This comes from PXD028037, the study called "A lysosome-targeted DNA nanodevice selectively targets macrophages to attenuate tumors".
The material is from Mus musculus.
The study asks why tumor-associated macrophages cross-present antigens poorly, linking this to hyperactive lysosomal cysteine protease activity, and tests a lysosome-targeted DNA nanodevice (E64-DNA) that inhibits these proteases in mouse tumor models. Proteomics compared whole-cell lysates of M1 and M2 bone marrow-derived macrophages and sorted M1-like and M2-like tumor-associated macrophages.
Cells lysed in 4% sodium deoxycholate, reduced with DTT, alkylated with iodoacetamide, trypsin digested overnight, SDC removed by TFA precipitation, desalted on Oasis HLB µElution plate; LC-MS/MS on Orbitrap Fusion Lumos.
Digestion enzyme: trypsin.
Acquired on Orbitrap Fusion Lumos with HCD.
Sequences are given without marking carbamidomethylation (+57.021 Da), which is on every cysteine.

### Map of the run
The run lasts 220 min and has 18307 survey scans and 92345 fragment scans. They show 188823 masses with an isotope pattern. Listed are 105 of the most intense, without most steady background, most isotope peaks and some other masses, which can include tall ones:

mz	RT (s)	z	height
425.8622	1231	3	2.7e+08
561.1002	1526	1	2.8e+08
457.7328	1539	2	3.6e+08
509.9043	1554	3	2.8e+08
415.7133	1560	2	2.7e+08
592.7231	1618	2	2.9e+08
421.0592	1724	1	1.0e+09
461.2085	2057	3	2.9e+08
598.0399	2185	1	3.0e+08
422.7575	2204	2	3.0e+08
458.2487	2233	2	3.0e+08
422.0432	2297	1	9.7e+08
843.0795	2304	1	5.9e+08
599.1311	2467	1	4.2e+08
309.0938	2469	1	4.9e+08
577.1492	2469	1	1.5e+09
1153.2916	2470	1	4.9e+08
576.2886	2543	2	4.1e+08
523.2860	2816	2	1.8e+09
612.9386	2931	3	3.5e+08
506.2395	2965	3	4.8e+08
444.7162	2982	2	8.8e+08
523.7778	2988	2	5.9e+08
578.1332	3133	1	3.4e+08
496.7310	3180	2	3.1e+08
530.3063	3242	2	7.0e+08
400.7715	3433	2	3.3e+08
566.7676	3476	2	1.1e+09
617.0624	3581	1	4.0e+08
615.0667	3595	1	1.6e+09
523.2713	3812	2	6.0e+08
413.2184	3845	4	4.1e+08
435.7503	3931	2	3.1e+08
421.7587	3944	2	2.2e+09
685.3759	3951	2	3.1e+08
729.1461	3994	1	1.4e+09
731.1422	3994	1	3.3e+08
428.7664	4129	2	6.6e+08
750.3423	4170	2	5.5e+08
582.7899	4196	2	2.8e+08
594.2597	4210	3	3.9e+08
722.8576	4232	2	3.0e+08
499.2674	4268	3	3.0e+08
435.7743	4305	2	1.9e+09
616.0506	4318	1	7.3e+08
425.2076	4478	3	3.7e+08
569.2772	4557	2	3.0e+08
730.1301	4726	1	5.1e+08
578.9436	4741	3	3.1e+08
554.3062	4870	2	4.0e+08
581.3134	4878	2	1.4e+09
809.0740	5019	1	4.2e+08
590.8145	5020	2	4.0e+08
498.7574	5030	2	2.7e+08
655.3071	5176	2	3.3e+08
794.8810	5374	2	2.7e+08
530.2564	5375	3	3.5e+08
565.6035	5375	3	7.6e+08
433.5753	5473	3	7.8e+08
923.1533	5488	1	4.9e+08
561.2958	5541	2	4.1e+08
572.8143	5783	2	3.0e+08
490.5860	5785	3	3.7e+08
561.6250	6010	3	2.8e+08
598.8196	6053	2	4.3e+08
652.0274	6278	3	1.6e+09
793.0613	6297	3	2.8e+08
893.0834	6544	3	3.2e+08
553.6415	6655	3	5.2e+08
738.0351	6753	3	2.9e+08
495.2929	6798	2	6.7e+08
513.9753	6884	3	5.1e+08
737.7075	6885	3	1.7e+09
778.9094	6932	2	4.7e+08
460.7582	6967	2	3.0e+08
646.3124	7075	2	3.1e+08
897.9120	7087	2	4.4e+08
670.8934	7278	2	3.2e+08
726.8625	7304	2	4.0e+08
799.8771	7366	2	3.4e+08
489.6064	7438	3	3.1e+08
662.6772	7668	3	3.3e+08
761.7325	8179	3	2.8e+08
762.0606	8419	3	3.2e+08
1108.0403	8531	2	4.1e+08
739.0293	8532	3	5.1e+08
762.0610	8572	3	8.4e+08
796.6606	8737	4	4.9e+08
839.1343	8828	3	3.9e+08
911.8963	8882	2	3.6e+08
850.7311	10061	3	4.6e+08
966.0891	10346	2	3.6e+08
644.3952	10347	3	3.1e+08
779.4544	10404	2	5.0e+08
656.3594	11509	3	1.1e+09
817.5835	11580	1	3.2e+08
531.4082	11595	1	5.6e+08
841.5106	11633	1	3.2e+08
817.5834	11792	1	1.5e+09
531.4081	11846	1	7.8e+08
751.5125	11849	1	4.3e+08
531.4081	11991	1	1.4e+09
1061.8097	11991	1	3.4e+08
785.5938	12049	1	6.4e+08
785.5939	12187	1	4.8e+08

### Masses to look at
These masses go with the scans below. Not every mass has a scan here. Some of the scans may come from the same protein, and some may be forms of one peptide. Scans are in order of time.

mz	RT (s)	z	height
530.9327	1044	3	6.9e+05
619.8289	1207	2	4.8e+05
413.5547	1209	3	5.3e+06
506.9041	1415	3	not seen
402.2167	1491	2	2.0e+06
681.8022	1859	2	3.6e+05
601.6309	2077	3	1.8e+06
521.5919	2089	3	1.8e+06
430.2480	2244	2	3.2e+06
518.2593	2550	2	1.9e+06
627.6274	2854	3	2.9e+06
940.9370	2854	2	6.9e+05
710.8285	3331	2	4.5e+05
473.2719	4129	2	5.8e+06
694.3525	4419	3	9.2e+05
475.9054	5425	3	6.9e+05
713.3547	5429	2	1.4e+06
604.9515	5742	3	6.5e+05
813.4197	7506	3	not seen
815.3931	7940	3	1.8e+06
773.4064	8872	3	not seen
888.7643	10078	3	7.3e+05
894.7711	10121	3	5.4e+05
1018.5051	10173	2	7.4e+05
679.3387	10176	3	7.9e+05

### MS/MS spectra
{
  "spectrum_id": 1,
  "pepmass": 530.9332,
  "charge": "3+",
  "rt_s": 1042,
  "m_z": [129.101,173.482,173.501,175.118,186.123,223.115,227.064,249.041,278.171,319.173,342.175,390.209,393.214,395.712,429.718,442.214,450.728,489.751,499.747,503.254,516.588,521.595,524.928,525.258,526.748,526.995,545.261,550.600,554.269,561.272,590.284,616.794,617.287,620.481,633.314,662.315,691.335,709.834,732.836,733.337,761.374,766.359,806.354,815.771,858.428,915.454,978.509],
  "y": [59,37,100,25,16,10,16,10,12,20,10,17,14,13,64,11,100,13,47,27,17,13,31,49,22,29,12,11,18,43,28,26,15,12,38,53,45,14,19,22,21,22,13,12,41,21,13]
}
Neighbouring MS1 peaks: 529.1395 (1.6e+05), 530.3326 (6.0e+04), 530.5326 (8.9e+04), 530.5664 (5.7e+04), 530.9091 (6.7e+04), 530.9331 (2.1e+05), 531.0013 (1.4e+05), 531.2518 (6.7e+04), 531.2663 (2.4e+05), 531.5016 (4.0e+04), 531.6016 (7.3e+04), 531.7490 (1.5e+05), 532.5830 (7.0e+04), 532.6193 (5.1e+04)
Best match: RRLETEDTSGSPSR [firm]
Source protein: Lamin-B2 (Lmnb2, P21619)
Peak annotations:
| m/z | ion |
|---|---|
| 450.728 | b7^2+ |
| 525.258 | prec-17^3+ |
| 691.335 | y7 |
| 524.928 | prec-18^3+ |
| 590.284 | y6 |
| 503.254 | y5 |
| 616.794 | b11^2+ |
| 175.118 | y1 |
| 393.214 | b6^2+ |
| 806.354 | y8 |
| 278.171 | b4^2+ |
| 442.214 | b7-17^2+ |
| 342.175 | y3-17 |

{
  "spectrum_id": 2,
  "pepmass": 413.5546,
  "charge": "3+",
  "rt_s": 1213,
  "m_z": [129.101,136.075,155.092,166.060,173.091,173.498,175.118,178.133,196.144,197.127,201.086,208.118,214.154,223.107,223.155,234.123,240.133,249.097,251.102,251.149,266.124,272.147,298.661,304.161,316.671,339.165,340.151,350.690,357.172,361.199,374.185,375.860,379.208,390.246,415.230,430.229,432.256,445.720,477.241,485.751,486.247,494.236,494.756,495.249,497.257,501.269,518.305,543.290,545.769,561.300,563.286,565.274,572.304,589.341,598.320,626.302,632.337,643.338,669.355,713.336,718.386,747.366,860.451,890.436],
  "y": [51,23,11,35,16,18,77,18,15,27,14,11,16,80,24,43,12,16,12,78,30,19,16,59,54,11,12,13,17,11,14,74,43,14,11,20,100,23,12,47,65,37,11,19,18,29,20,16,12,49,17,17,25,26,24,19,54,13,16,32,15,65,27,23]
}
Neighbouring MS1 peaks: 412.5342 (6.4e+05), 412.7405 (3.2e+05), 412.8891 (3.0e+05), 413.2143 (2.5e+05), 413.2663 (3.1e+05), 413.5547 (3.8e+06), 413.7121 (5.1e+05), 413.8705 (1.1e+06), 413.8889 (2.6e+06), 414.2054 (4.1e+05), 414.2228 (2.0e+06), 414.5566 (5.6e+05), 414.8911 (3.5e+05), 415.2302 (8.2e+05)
Best match: LHQLDAEKER [firm]
Source protein: Tripeptidyl-peptidase 2 (Tpp2, Q64514)
Peak annotations:
| m/z | ion |
|---|---|
| 432.256 | y3 |
| 251.149 | b2 |
| 175.118 | y1 |
| 375.860 | y9^3+ |
| 747.366 | y6 |
| 486.247 | y8-17^2+ |
| 304.161 | y2 |
| 316.671 | y5^2+ |
| 632.337 | y5 |
| 561.300 | y4 |
| 485.751 | y8-18^2+ |
| 379.208 | b3 |
| 494.236 | internal HQLD |
| 266.124 | internal HQ |
| 860.451 | y7 |
| 223.155 | a2 |
| 272.147 | y4-18^2+ |
| 563.286 | y9^2+ |
| 173.091 | internal AE-28 |
| 543.290 | y4-18 |
| 374.185 | y6^2+ |
| 201.086 | internal AE |
| 494.756 | y8^2+ |
| 208.118 | y3-17^2+ |
| 415.230 | y3-17 |
| 361.199 | b3-18 |

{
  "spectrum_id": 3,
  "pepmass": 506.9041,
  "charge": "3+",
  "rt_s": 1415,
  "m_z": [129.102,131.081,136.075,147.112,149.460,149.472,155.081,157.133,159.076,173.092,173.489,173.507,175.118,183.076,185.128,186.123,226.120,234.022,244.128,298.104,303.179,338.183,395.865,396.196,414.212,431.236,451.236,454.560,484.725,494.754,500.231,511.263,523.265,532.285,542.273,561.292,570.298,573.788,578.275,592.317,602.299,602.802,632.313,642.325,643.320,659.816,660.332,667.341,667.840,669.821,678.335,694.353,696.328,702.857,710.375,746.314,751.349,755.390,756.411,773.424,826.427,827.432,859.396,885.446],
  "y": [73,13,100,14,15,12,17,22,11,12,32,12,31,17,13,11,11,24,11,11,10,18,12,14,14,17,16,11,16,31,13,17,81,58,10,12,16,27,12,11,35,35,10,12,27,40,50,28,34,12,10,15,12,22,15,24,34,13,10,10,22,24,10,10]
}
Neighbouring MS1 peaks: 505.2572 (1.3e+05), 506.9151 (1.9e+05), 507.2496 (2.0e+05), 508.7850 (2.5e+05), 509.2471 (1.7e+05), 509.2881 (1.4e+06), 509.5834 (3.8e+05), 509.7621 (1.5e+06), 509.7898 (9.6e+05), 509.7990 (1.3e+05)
Best match: EADGTGSSSPAPMRR [firm]
Source protein: Coiled-coil domain-containing protein 88B (Ccdc88b, Q4QRL3)
Peak annotations:
| m/z | ion |
|---|---|
| 523.265 | y10^2+ |
| 659.816 | y13^2+ |
| 602.802 | y12^2+ iso1 |
| 602.299 | y12^2+ |
| 494.754 | y9^2+ |
| 175.118 | y1 |
| 573.788 | y11^2+ |
| 183.076 | b2-18 |
| 451.236 | y8^2+ |
| 710.375 | y6-17 |
| 173.092 | a2 |
| 298.104 | b3-18 |

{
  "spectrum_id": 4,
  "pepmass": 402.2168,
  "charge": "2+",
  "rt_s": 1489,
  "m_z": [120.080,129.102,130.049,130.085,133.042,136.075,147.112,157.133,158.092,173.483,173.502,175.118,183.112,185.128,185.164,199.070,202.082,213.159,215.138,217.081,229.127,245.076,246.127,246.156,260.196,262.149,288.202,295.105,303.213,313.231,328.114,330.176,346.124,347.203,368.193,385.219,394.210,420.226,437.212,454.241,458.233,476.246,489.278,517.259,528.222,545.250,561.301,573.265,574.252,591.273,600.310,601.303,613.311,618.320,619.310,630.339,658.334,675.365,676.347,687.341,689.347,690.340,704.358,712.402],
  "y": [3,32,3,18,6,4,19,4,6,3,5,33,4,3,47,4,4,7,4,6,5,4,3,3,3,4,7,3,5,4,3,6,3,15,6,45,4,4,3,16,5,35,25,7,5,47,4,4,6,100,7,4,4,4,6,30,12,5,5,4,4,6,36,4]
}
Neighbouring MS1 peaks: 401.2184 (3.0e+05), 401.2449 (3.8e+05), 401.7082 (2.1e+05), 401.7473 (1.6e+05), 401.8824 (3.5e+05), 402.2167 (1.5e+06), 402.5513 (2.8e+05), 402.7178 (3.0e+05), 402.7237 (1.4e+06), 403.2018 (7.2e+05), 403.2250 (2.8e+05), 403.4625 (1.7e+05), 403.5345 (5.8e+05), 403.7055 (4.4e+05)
Best match: VLDETAR [firm]
Source protein: Lamin-B2 (Lmnb2, P21619)
Peak annotations:
| m/z | ion |
|---|---|
| 591.273 | y5 |
| 185.164 | a2 |
| 704.358 | y6 |
| 476.246 | y4 |
| 175.118 | y1 |
| 347.203 | y3 |
| 213.159 | b2 |
| 158.092 | y1-17 |
| 330.176 | y3-17 |
| 217.081 | internal DE-28 |
| 574.252 | y5-17 |
| 458.233 | y4-18 |
| 229.127 | y2-17 |
| 245.076 | internal DE |
| 573.265 | y5-18 |
| 246.156 | y2 |
| 346.124 | internal DET |
| 328.114 | internal DET-18 |

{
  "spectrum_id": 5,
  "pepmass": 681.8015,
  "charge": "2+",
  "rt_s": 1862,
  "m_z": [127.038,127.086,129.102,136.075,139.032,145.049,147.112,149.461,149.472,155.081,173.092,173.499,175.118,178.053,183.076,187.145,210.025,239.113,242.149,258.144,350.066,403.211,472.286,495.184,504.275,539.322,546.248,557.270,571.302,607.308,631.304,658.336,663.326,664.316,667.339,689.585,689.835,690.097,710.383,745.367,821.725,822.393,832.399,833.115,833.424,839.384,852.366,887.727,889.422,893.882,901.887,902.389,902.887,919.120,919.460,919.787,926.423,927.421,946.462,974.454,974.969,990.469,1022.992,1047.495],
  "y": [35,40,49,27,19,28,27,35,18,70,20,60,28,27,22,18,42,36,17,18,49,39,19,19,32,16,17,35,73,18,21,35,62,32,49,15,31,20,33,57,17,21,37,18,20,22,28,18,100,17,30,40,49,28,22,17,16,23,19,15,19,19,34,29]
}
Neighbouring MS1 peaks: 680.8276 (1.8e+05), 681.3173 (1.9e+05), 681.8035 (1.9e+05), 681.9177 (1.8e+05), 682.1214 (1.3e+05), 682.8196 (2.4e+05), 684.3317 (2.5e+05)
Best match: EADGTGSSSPAPMR [firm]
Source protein: Coiled-coil domain-containing protein 88B (Ccdc88b, Q4QRL3)
Peak annotations:
| m/z | ion |
|---|---|
| 889.422 | y9 |
| 571.302 | y5 |
| 745.367 | y7 |
| 403.211 | y3 |
| 832.399 | y8 |
| 658.336 | y6 |
| 1047.495 | y11 |
| 175.118 | y1 |
| 183.076 | b2-18 |
| 173.092 | a2 |
| 990.469 | y10 |

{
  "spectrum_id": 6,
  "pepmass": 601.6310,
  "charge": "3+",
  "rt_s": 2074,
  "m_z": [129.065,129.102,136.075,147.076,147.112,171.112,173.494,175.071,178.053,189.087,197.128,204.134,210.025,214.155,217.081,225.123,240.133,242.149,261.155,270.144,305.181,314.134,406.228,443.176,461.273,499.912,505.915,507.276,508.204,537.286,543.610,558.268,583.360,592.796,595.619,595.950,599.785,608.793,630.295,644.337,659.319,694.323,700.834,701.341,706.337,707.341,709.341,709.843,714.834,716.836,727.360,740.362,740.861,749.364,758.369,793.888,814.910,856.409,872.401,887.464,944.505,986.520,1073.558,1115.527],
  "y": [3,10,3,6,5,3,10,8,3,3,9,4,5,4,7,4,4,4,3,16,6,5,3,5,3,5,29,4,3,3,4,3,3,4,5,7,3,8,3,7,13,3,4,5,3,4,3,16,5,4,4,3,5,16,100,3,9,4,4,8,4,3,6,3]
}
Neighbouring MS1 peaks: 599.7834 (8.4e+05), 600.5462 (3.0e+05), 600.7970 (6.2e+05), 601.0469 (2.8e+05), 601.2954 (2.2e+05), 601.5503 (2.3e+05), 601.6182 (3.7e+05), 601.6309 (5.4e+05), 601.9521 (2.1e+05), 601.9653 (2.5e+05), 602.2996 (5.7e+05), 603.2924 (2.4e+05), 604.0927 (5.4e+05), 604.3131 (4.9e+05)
Best match: SSLPTDESVKDHTTTGK [firm]
Source protein: Protein sel-1 homolog 1 (Sel1l, Q9Z2G6)
Peak annotations:
| m/z | ion |
|---|---|
| 758.369 | y14^2+ |
| 505.915 | y14^3+ |
| 270.144 | b3-18 |
| 709.843 | y13^2+ |
| 749.364 | y14-18^2+ |
| 659.319 | y12^2+ |
| 129.102 | y1-18 |
| 814.910 | y15^2+ |
| 175.071 | b2 |
| 887.464 | y8 |
| 595.950 | prec-17^3+ |
| 217.081 | internal TD |
| 644.337 | y6 |
| 147.076 | a2 |
| 1073.558 | y10 |
| 305.181 | y3 |
| 147.112 | y1 |
| 701.341 | y13-18^2+ iso1 |
| 314.134 | internal PTD |
| 595.619 | prec-18^3+ |
| 443.176 | internal PTDE |
| 592.796 | y11-18^2+ |
| 700.834 | y13-18^2+ |
| 204.134 | y2 |
| 543.610 | y15^3+ |
| 507.276 | y5 |
| 537.286 | y10^2+ |
| 406.228 | y4 |
| 986.520 | y9 |
| 189.087 | internal TD-28 |

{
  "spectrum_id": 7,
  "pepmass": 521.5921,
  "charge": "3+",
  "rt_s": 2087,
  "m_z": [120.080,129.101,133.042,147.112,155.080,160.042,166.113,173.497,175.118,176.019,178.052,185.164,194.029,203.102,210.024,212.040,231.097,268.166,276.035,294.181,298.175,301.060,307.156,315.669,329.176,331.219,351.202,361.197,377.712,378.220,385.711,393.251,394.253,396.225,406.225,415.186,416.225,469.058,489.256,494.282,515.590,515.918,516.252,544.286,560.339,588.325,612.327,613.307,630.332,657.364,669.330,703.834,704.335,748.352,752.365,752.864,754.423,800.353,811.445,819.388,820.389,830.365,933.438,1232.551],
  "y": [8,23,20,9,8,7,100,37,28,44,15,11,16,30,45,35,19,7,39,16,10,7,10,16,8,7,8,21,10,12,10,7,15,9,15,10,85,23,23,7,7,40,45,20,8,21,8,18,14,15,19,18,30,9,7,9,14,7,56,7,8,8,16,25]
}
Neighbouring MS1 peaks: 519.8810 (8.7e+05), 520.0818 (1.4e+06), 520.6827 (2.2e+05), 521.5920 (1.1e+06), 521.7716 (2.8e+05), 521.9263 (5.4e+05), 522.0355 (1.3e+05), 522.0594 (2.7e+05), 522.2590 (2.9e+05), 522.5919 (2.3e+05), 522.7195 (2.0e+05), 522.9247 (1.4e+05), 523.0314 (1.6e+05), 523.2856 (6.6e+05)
Best match: RGFQVCANPSDRR [firm]
Source protein: C-C motif chemokine 9 (Ccl9, P51670)
Peak annotations:
| m/z | ion |
|---|---|
| 166.113 | y2^2+ |
| 516.252 | y4-17 |
| 515.918 | prec-17^3+ |
| 704.335 | y12^2+ iso1 |
| 175.118 | y1 |
| 1232.551 | b11 |
| 489.256 | b4 |
| 588.325 | b5 |
| 361.197 | b3 |
| 133.042 | imm. C(cam) |
| 613.307 | y5-17 |
| 703.834 | y12^2+ |
| 315.669 | y5^2+ |
| 933.438 | b8 |
| 630.332 | y5 |
| 307.156 | y5-17^2+ |
| 748.352 | b6 |
| 612.327 | y5-18 |
| 120.080 | imm. F |
| 331.219 | y2 |
| 819.388 | b7 |
| 515.590 | prec-18^3+ |

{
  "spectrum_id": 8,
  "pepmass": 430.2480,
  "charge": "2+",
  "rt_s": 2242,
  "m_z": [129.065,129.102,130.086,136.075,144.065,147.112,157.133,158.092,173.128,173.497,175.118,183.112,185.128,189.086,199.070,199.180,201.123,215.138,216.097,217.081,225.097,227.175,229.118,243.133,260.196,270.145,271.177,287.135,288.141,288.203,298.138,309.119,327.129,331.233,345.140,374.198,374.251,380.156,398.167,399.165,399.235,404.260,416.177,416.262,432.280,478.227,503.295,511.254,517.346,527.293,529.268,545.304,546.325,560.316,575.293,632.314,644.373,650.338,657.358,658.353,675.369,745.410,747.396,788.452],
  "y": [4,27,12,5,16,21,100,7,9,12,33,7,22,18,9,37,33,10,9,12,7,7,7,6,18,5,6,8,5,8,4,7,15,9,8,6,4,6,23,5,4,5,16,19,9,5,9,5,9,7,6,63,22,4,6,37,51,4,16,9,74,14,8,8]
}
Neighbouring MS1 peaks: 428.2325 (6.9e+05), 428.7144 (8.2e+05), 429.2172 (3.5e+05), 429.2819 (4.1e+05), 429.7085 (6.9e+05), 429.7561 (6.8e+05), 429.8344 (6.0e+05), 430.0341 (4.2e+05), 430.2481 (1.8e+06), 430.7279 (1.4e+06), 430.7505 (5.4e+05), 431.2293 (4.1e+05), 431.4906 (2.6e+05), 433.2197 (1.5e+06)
Best match: ALENTAIK [firm]
Source protein: Tripeptidyl-peptidase 2 (Tpp2, Q64514)
Peak annotations:
| m/z | ion |
|---|---|
| 157.133 | a2 |
| 675.369 | y6 |
| 129.102 | y1-18 |
| 185.128 | b2 |
| 546.325 | y5 |
| 147.112 | y1 |
| 260.196 | y2 |
| 657.358 | y6-18 |
| 416.177 | internal ENTA |
| 327.129 | internal ENT-18 |
| 130.086 | y1-17 |
| 331.233 | y3 |
| 432.280 | y4 |
| 788.452 | y7 |
| 345.140 | internal ENT |
| 287.135 | internal NTA |
| 529.268 | b5 |
| 511.254 | b5-18 |

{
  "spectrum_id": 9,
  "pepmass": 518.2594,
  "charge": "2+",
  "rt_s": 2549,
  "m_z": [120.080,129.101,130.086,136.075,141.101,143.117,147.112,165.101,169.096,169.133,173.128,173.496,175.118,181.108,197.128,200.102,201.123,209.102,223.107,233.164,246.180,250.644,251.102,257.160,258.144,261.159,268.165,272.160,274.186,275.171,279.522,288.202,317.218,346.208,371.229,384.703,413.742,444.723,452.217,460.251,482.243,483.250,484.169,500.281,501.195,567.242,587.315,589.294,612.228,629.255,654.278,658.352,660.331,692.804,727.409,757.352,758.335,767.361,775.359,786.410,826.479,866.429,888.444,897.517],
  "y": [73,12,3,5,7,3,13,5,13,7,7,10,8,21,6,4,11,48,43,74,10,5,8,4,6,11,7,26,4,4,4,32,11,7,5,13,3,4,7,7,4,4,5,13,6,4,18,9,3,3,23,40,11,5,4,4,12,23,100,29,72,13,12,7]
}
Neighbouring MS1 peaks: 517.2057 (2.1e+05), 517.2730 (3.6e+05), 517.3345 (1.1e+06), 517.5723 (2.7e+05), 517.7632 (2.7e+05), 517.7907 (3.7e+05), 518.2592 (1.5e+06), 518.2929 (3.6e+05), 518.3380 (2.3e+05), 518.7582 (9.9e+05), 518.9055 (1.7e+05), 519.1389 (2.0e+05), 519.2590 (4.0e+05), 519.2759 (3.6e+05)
Best match: no reliable match

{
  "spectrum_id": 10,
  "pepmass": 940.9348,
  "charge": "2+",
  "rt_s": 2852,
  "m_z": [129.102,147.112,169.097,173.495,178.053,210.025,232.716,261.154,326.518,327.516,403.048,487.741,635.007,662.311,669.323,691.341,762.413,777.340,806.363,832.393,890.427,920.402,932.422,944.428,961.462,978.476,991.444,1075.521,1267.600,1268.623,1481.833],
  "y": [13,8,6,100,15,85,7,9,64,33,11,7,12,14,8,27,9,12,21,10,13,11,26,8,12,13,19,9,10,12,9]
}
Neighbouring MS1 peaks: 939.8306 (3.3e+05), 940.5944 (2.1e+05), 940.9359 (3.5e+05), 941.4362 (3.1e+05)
Best match: KQEEFDIANN[Deamidated]GSSQANK [firm]
Source protein: Tripeptidyl-peptidase 2 (Tpp2, Q64514)
Peak annotations:
| m/z | ion |
|---|---|
| 691.341 | y7 |
| 932.422 | prec-17^2+ |
| 806.363 | y8 |
| 991.444 | y10 |
| 662.311 | b5 |
| 890.427 | b7 |
| 129.102 | y1-18 |
| 777.340 | b6 |
| 961.462 | b8 |
| 920.402 | y9 |
| 261.154 | y2 |
| 1075.521 | b9 |
| 147.112 | y1 |
| 944.428 | b8-17 |

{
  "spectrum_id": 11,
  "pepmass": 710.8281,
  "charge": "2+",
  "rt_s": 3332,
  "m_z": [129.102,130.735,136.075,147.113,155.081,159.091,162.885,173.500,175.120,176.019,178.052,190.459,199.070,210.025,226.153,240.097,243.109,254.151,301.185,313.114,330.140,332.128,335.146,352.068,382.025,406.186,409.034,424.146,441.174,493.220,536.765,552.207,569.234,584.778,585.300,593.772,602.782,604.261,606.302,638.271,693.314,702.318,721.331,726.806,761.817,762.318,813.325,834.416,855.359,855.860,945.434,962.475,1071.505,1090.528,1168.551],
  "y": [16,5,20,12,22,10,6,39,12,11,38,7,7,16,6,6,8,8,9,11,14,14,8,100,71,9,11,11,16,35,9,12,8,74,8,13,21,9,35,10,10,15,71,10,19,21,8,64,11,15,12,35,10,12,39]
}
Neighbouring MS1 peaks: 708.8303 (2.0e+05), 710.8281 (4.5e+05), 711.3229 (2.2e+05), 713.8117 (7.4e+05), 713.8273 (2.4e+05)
Best match: ESNQQLDLSACR [firm]
Source protein: Coiled-coil domain-containing protein 88B (Ccdc88b, Q4QRL3)
Peak annotations:
| m/z | ion |
|---|---|
| 721.331 | y6 |
| 834.416 | y7 |
| 493.220 | y4 |
| 606.302 | y5 |
| 962.475 | y8 |
| 602.782 | y10^2+ |
| 441.174 | b4-18 |
| 702.318 | prec-17^2+ |
| 330.140 | internal SNQ |
| 175.120 | y1 |
| 945.434 | y8-17 |
| 1090.528 | y9 |
| 313.114 | b3-18 |
| 406.186 | y3 |
| 536.765 | y9-18^2+ |
| 569.234 | b5-18 |
| 335.146 | y2 |
| 199.070 | b2-18 |

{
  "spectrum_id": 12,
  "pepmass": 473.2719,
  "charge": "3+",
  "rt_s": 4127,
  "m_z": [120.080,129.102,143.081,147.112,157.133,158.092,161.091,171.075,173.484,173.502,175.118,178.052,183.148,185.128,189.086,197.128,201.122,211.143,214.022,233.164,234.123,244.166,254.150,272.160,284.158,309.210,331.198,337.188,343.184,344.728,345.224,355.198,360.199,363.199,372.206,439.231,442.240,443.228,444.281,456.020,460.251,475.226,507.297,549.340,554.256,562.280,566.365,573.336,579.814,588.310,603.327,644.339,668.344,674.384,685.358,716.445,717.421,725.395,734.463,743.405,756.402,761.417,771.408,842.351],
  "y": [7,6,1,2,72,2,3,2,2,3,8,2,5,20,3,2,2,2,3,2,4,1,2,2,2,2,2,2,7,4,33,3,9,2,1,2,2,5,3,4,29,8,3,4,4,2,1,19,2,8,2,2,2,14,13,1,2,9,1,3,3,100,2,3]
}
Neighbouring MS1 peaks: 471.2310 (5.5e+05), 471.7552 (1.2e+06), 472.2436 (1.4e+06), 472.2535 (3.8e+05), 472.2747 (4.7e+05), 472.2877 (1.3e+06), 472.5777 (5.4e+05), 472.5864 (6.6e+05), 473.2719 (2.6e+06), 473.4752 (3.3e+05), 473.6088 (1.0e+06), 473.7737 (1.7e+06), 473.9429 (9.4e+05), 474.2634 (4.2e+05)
Best match: no peptide assigned

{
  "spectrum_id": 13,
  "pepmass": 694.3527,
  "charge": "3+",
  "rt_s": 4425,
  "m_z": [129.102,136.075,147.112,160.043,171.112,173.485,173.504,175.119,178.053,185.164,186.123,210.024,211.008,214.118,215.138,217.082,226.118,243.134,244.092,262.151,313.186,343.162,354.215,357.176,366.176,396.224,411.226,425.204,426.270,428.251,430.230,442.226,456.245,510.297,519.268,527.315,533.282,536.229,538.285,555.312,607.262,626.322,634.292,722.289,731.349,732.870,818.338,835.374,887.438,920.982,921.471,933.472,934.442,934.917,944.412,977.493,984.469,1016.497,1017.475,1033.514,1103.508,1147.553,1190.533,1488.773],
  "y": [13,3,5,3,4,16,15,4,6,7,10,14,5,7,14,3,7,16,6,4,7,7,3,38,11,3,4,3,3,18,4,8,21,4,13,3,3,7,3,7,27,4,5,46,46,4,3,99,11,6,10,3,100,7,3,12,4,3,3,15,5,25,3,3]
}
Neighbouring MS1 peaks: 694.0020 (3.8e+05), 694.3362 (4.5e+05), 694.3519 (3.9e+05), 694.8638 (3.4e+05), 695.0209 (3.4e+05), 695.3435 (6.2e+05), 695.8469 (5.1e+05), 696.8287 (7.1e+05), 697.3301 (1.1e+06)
Best match: LGPQKPQQTSEGVPDAWSR [firm]
Source protein: Coiled-coil domain-containing protein 88B (Ccdc88b, Q4QRL3)
Peak annotations:
| m/z | ion |
|---|---|
| 731.349 | y6 |
| 357.176 | y6-18^2+ |
| 519.268 | y4 |
| 366.176 | y6^2+ |
| 887.438 | y8 |
| 634.292 | y5 |
| 1103.508 | y10 |
| 262.151 | y2 |
| 984.469 | y18^2+ |
| 175.119 | y1 |
| 626.322 | b12^2+ |
| 171.112 | b2 |
| 354.215 | internal PQK |
| 533.282 | b10^2+ |
| 396.224 | b4 |
Likely interfering peptide: IENVVLDANCSR, 2+, precursor 695.34. Ions: b2 243.134, b4 456.245, b5 555.312, y5 607.262, y6 722.289, y7 835.374, y8 934.442, y9 1033.514, y10 1147.553

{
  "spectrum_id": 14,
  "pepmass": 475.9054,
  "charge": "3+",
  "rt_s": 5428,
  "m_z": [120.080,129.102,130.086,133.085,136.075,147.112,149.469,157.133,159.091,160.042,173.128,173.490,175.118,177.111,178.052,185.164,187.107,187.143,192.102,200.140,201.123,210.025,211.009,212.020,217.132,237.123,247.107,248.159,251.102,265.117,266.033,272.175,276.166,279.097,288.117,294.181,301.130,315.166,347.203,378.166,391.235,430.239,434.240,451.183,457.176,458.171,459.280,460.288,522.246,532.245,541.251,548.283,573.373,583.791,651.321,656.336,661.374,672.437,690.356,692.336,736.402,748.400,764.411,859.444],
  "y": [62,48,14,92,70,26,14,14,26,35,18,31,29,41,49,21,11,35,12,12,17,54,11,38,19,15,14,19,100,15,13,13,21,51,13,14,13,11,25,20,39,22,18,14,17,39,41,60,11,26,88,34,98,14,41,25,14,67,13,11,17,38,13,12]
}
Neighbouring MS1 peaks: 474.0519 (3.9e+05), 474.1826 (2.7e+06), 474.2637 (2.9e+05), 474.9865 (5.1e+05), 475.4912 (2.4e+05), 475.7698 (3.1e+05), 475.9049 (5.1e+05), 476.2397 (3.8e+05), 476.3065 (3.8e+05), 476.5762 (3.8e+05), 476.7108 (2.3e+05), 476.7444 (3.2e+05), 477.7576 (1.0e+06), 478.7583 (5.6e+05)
Best match: YTEGVQSLNWTK [firm]
Source protein: FACT complex subunit SPT16 (Supt16h, Q920B9)
Peak annotations:
| m/z | ion |
|---|---|
| 136.075 | imm. Y |
| 129.102 | y1-18 |
| 748.400 | y6 |
| 548.283 | y4 |
| 159.091 | imm. W |
| 147.112 | y1 |
| 532.245 | b5-18 |
| 248.159 | y2 |
| 434.240 | y3 |
| 237.123 | a2 |
| 265.117 | b2 |
| 130.086 | y1-17 |
| 451.183 | b4 |
| 661.374 | y5 |
| 247.107 | b2-18 |
| 859.444 | y7-17 |

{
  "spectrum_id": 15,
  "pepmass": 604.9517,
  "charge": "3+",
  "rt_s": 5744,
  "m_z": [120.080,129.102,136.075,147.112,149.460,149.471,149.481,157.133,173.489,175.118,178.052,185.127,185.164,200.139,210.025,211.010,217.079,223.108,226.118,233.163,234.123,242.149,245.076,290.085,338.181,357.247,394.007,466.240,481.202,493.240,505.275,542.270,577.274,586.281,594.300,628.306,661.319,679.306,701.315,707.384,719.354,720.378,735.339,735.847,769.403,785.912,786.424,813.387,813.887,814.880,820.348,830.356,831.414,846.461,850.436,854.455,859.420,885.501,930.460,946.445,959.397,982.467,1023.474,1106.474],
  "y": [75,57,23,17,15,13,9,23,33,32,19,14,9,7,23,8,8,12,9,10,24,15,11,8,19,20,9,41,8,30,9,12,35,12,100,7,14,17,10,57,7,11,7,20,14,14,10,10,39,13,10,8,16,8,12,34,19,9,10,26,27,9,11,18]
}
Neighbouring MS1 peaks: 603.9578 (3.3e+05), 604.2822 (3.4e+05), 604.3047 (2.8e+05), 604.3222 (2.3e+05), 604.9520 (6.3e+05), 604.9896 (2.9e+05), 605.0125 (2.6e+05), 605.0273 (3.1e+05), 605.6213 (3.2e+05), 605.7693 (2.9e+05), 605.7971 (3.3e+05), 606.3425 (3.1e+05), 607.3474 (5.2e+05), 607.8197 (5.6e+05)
Best match: DKNLDDEEFLQQYR [firm]
Source protein: Phosducin-like protein (Pdcl, Q9DBX2)
Peak annotations:
| m/z | ion |
|---|---|
| 594.300 | y4 |
| 120.080 | imm. F |
| 707.384 | y5 |
| 466.240 | y3 |
| 577.274 | y4-17 |
| 854.455 | y6 |
| 175.118 | y1 |
| 959.397 | b8 |
| 136.075 | imm. Y |
| 338.181 | y2 |
| 1106.474 | b9 |
| 242.149 | internal LQ |
| 586.281 | b5 |
| 245.076 | internal DE |
| 701.315 | b6 |
| 226.118 | b2-18 |
| 830.356 | b7 |

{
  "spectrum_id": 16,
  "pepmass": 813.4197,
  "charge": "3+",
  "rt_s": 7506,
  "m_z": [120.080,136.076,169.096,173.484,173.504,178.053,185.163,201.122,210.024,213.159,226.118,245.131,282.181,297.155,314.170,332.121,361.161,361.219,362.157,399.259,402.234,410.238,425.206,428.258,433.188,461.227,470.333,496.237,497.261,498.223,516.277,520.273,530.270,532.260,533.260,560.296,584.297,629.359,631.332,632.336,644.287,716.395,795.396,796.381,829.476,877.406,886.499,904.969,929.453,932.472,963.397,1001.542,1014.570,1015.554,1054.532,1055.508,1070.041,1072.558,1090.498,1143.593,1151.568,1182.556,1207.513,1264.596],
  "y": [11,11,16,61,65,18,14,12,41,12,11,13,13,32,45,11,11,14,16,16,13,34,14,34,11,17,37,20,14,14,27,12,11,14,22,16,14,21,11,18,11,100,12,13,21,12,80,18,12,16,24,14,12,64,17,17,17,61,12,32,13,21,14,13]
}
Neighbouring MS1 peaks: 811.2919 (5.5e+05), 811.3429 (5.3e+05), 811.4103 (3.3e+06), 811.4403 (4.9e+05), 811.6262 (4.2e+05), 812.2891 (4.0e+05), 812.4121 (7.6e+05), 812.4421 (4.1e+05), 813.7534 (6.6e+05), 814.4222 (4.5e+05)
Best match: GAPAISSTPAEAELAGEGISINTGPK [firm]
Source protein: Phosducin-like protein (Pdcl, Q9DBX2)
Peak annotations:
| m/z | ion |
|---|---|
| 716.395 | y7 |
| 886.499 | y9 |
| 1015.554 | y10 |
| 1072.558 | y11 |
| 314.170 | internal AEL |
| 410.238 | b5 |
| 297.155 | b4 |
| 1143.593 | y12 |
| 516.277 | y5 |
| 629.359 | y6 |
| 1182.556 | b13 |
| 829.476 | y8 |
| 584.297 | b7 |
| 402.234 | y4 |
| 282.181 | internal PAI |
| 226.118 | b3 |

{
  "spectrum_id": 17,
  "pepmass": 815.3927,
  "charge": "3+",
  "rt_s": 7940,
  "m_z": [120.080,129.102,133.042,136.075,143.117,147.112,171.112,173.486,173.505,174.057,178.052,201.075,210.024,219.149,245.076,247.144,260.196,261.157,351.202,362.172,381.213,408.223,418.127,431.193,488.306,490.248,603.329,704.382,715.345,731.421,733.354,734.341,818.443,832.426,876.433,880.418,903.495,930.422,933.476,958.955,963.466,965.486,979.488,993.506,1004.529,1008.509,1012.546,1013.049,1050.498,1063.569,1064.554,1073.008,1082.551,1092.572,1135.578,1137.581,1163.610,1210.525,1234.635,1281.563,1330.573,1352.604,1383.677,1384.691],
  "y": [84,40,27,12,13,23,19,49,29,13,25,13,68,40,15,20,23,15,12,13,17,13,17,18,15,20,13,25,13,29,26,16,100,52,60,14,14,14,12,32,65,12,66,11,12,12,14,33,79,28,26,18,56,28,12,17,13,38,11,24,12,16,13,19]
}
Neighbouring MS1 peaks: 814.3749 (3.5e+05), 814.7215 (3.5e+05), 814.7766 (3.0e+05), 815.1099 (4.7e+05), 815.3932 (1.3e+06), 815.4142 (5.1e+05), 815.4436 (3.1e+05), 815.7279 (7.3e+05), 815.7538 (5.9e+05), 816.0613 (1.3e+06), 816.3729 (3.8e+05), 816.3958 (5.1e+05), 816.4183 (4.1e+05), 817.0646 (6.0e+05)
Best match: VKFDDGAVFLAACSSGDTDEVLK [firm]
Source protein: Protein phosphatase 1 regulatory subunit 12A (Ppp1r12a, Q9DBR7)
Peak annotations:
| m/z | ion |
|---|---|
| 120.080 | imm. F |
| 1050.498 | y10 |
| 979.488 | b9 |
| 963.466 | y9 |
| 876.433 | y8 |
| 832.426 | b8 |
| 219.149 | internal VF-28 |
| 129.102 | y1-18 |
| 1210.525 | y11 |
| 1092.572 | b10 |
| 133.042 | imm. C(cam) |
| 733.354 | b7 |
| 704.382 | y6 |
| 1281.563 | y12 |
| 147.112 | y1 |
| 260.196 | y2 |
| 490.248 | b9^2+ |
| 247.144 | internal VF |
| 171.112 | internal AV |
| 1352.604 | y13 |
| 488.306 | y4 |
| 245.076 | internal DE |
| 1163.610 | b11 |
| 143.117 | internal AV-28 |
| 715.345 | b7-18 |
| 603.329 | y5 |
| 1234.635 | b12 |

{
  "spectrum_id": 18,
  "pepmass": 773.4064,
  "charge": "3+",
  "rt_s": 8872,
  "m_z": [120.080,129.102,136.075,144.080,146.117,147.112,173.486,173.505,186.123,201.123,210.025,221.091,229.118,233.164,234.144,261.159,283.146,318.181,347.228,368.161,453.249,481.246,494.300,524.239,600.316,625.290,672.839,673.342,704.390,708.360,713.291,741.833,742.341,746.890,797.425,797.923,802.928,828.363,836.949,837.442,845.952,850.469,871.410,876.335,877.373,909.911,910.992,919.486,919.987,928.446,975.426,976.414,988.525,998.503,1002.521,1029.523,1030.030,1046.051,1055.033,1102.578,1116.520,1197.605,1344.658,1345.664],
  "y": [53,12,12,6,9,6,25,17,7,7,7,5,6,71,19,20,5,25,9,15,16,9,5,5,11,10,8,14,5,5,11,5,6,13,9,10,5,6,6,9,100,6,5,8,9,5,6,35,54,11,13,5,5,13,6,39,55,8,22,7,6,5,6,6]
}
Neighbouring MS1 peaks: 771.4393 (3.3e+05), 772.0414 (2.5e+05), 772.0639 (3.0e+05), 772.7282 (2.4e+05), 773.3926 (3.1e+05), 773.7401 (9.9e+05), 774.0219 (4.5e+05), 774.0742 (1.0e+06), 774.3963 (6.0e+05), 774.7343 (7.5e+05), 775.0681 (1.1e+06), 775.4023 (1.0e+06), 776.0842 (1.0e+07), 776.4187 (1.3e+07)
Best match: FIGYFPTSGGCTRPGIIFISK [firm]
Source protein: C-C motif chemokine 9 (Ccl9, P51670)
Peak annotations:
| m/z | ion |
|---|---|
| 845.952 | y16^2+ |
| 233.164 | a2 |
| 1030.030 | y19^2+ iso1 |
| 919.987 | y17^2+ iso1 |
| 120.080 | imm. F |
| 1029.523 | y19^2+ |
| 919.486 | y17^2+ |
| 318.181 | b3 |
| 261.159 | b2 |
| 234.144 | y2 |
| 453.249 | a4 |
| 368.161 | internal GYF |
| 746.890 | y14^2+ |
| 129.102 | y1-18 |
| 136.075 | imm. Y |
| 797.923 | y15^2+ iso1 |
| 797.425 | y15^2+ |
| 481.246 | b4 |
| 837.442 | y16-17^2+ |
| 347.228 | y3 |
| 201.123 | internal IS |
| 147.112 | y1 |
| 836.949 | y16-18^2+ |
| 221.091 | internal GY |
| 494.300 | y4 |

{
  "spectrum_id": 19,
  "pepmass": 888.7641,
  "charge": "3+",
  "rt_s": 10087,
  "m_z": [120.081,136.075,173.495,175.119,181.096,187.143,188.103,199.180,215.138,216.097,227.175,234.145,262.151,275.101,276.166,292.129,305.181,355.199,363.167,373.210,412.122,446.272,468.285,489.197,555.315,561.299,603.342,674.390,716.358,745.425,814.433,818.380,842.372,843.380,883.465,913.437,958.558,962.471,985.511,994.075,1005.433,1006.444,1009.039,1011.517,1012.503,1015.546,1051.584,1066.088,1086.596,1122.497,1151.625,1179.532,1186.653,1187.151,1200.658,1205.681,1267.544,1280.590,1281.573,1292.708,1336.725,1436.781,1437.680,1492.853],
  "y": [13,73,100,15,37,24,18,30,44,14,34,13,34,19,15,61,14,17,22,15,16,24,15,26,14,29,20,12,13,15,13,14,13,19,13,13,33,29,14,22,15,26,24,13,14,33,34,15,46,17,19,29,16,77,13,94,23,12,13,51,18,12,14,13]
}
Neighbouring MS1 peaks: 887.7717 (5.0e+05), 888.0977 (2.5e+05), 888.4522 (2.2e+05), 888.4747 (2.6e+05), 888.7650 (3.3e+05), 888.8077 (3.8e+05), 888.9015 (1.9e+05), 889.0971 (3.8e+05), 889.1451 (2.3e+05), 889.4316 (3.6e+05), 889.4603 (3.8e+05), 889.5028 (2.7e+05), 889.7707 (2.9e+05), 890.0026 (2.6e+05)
Best match: NTPEFDILVIGGGATGCGCALDAVTR [good]
Source protein: Glycerol-3-phosphate dehydrogenase, mitochondrial (Gpd2, Q64521)
Peak annotations:
| m/z | ion |
|---|---|
| 561.299 | y5 |
| 962.471 | y9 |
| 1179.532 | y11 |
| 446.272 | y4 |
| 188.103 | a2 |
| 1122.497 | y10 |
| 175.119 | y1 |
| 276.166 | y2 |
| 373.210 | y7^2+ |
| 745.425 | y7 |
| 818.380 | y17^2+ |
| 216.097 | b2 |
| 1012.503 | b9-17 |
| 1011.517 | b9-18 |
| 913.437 | b8-17 |
| 120.081 | imm. F |
| 674.390 | y6 |
Likely interfering peptide: YQAEADAPVALVVHIAPESVLIDSR, 3+, precursor 888.47. Ions: y2 262.151, b2 292.129, b3 363.167, y5 603.342, y9 1015.546, y12 1336.725

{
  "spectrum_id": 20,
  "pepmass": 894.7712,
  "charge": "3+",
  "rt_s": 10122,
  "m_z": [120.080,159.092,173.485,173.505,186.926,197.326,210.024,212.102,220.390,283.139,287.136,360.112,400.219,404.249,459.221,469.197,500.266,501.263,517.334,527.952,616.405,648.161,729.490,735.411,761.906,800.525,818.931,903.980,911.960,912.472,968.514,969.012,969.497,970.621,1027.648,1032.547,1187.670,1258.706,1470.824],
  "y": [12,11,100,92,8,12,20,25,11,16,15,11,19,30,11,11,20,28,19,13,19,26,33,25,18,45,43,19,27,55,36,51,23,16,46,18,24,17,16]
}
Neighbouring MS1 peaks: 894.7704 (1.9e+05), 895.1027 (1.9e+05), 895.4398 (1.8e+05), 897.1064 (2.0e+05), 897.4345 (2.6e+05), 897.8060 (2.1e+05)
Best match: GTQLM[Oxidation]N[Deamidated]GTSMSSPNACGGIALVLSGLK via the M+1 peak [good]
Source protein: Tripeptidyl-peptidase 2 (Tpp2, Q64514)
Peak annotations:
| m/z | ion |
|---|---|
| 1027.648 | y11 |
| 800.525 | y8 |
| 729.490 | y7 |
| 404.249 | y4 |
| 735.411 | y15^2+ |
| 1187.670 | y12 |
| 517.334 | y5 |
| 616.405 | y6 |
| 400.219 | b4 |
| 1258.706 | y13 |
| 970.621 | y10 |
| 283.139 | internal PNA |
| 287.136 | b3 |

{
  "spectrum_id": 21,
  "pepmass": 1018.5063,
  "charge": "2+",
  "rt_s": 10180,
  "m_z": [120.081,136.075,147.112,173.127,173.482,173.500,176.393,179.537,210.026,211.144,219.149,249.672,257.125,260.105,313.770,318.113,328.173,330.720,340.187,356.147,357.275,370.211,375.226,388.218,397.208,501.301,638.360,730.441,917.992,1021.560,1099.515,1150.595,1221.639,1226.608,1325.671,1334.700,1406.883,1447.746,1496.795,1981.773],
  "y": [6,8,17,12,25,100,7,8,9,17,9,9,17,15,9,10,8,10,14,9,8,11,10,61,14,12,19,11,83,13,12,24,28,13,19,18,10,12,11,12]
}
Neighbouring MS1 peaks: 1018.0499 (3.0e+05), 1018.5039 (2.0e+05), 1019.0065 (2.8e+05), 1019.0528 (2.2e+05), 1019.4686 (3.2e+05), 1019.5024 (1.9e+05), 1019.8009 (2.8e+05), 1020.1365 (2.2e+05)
Best match: DAMQQQLAEYQELLDIK [firm]
Source protein: Lamin-B2 (Lmnb2, P21619)
Peak annotations:
| m/z | ion |
|---|---|
| 1221.639 | y10 |
| 1150.595 | y9 |
| 1334.700 | y11 |
| 147.112 | y1 |
| 1021.560 | y8 |
| 730.441 | y6 |
| 375.226 | y3 |
| 318.113 | b3 |
| 136.075 | imm. Y |

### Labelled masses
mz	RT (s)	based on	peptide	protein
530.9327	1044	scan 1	RRLETEDTSGSPSR	Lmnb2
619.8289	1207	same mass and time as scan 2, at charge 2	LHQLDAEKER	Tpp2
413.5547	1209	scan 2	LHQLDAEKER	Tpp2
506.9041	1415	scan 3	EADGTGSSSPAPMRR	Ccdc88b
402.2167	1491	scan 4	VLDETAR	Lmnb2
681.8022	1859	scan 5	EADGTGSSSPAPMR	Ccdc88b
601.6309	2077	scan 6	SSLPTDESVKDHTTTGK	Sel1l
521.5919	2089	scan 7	RGFQVCANPSDRR	Ccl9
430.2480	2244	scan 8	ALENTAIK	Tpp2
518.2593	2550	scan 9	unknown	-
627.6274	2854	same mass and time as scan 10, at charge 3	KQEEFDIANN[Deamidated]GSSQANK	Tpp2
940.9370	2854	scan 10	KQEEFDIANN[Deamidated]GSSQANK	Tpp2
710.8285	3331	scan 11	ESNQQLDLSACR	Ccdc88b
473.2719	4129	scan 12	unknown	-
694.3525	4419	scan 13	LGPQKPQQTSEGVPDAWSR	Ccdc88b
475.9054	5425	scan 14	YTEGVQSLNWTK	Supt16h
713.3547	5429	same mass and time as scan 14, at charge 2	YTEGVQSLNWTK	Supt16h
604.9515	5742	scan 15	DKNLDDEEFLQQYR	Pdcl
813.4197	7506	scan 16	GAPAISSTPAEAELAGEGISINTGPK	Pdcl
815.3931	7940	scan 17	VKFDDGAVFLAACSSGDTDEVLK	Ppp1r12a
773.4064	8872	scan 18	FIGYFPTSGGCTRPGIIFISK	Ccl9
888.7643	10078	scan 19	NTPEFDILVIGGGATGCGCALDAVTR	Gpd2
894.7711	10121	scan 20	GTQLM[Oxidation]N[Deamidated]GTSMSSPNACGGIALVLSGLK via the M+1 peak	Tpp2
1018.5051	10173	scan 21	DAMQQQLAEYQELLDIK	Lmnb2
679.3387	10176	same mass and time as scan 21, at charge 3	DAMQQQLAEYQELLDIK	Lmnb2

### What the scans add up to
- Scans 1, 4 and 21: 3 peptides of Lamin-B2 (Lmnb2, P21619). These scans cover residues 84-90, 343-359 and 417-430 of its 596 residues.
- Scans 2, 8, 10 and 20: 4 peptides of Tripeptidyl-peptidase 2 (Tpp2, Q64514). These scans cover residues 152-168, 441-467, 481-488 and 1073-1082 of its 1262 residues.
- Scans 3, 5, 11 and 13: 4 peptides of Coiled-coil domain-containing protein 88B (Ccdc88b, Q4QRL3). These scans cover residues 698-716, 1217-1228 and 1367-1381 of its 1481 residues.
- Scans 7 and 18: 2 peptides of C-C motif chemokine 9 (Ccl9, P51670). These scans cover residues 70-103 of its 122 residues.
- Scans 15 and 16: 2 peptides of Phosducin-like protein (Pdcl, Q9DBX2). These scans cover residues 35-60 and 128-141 of its 301 residues.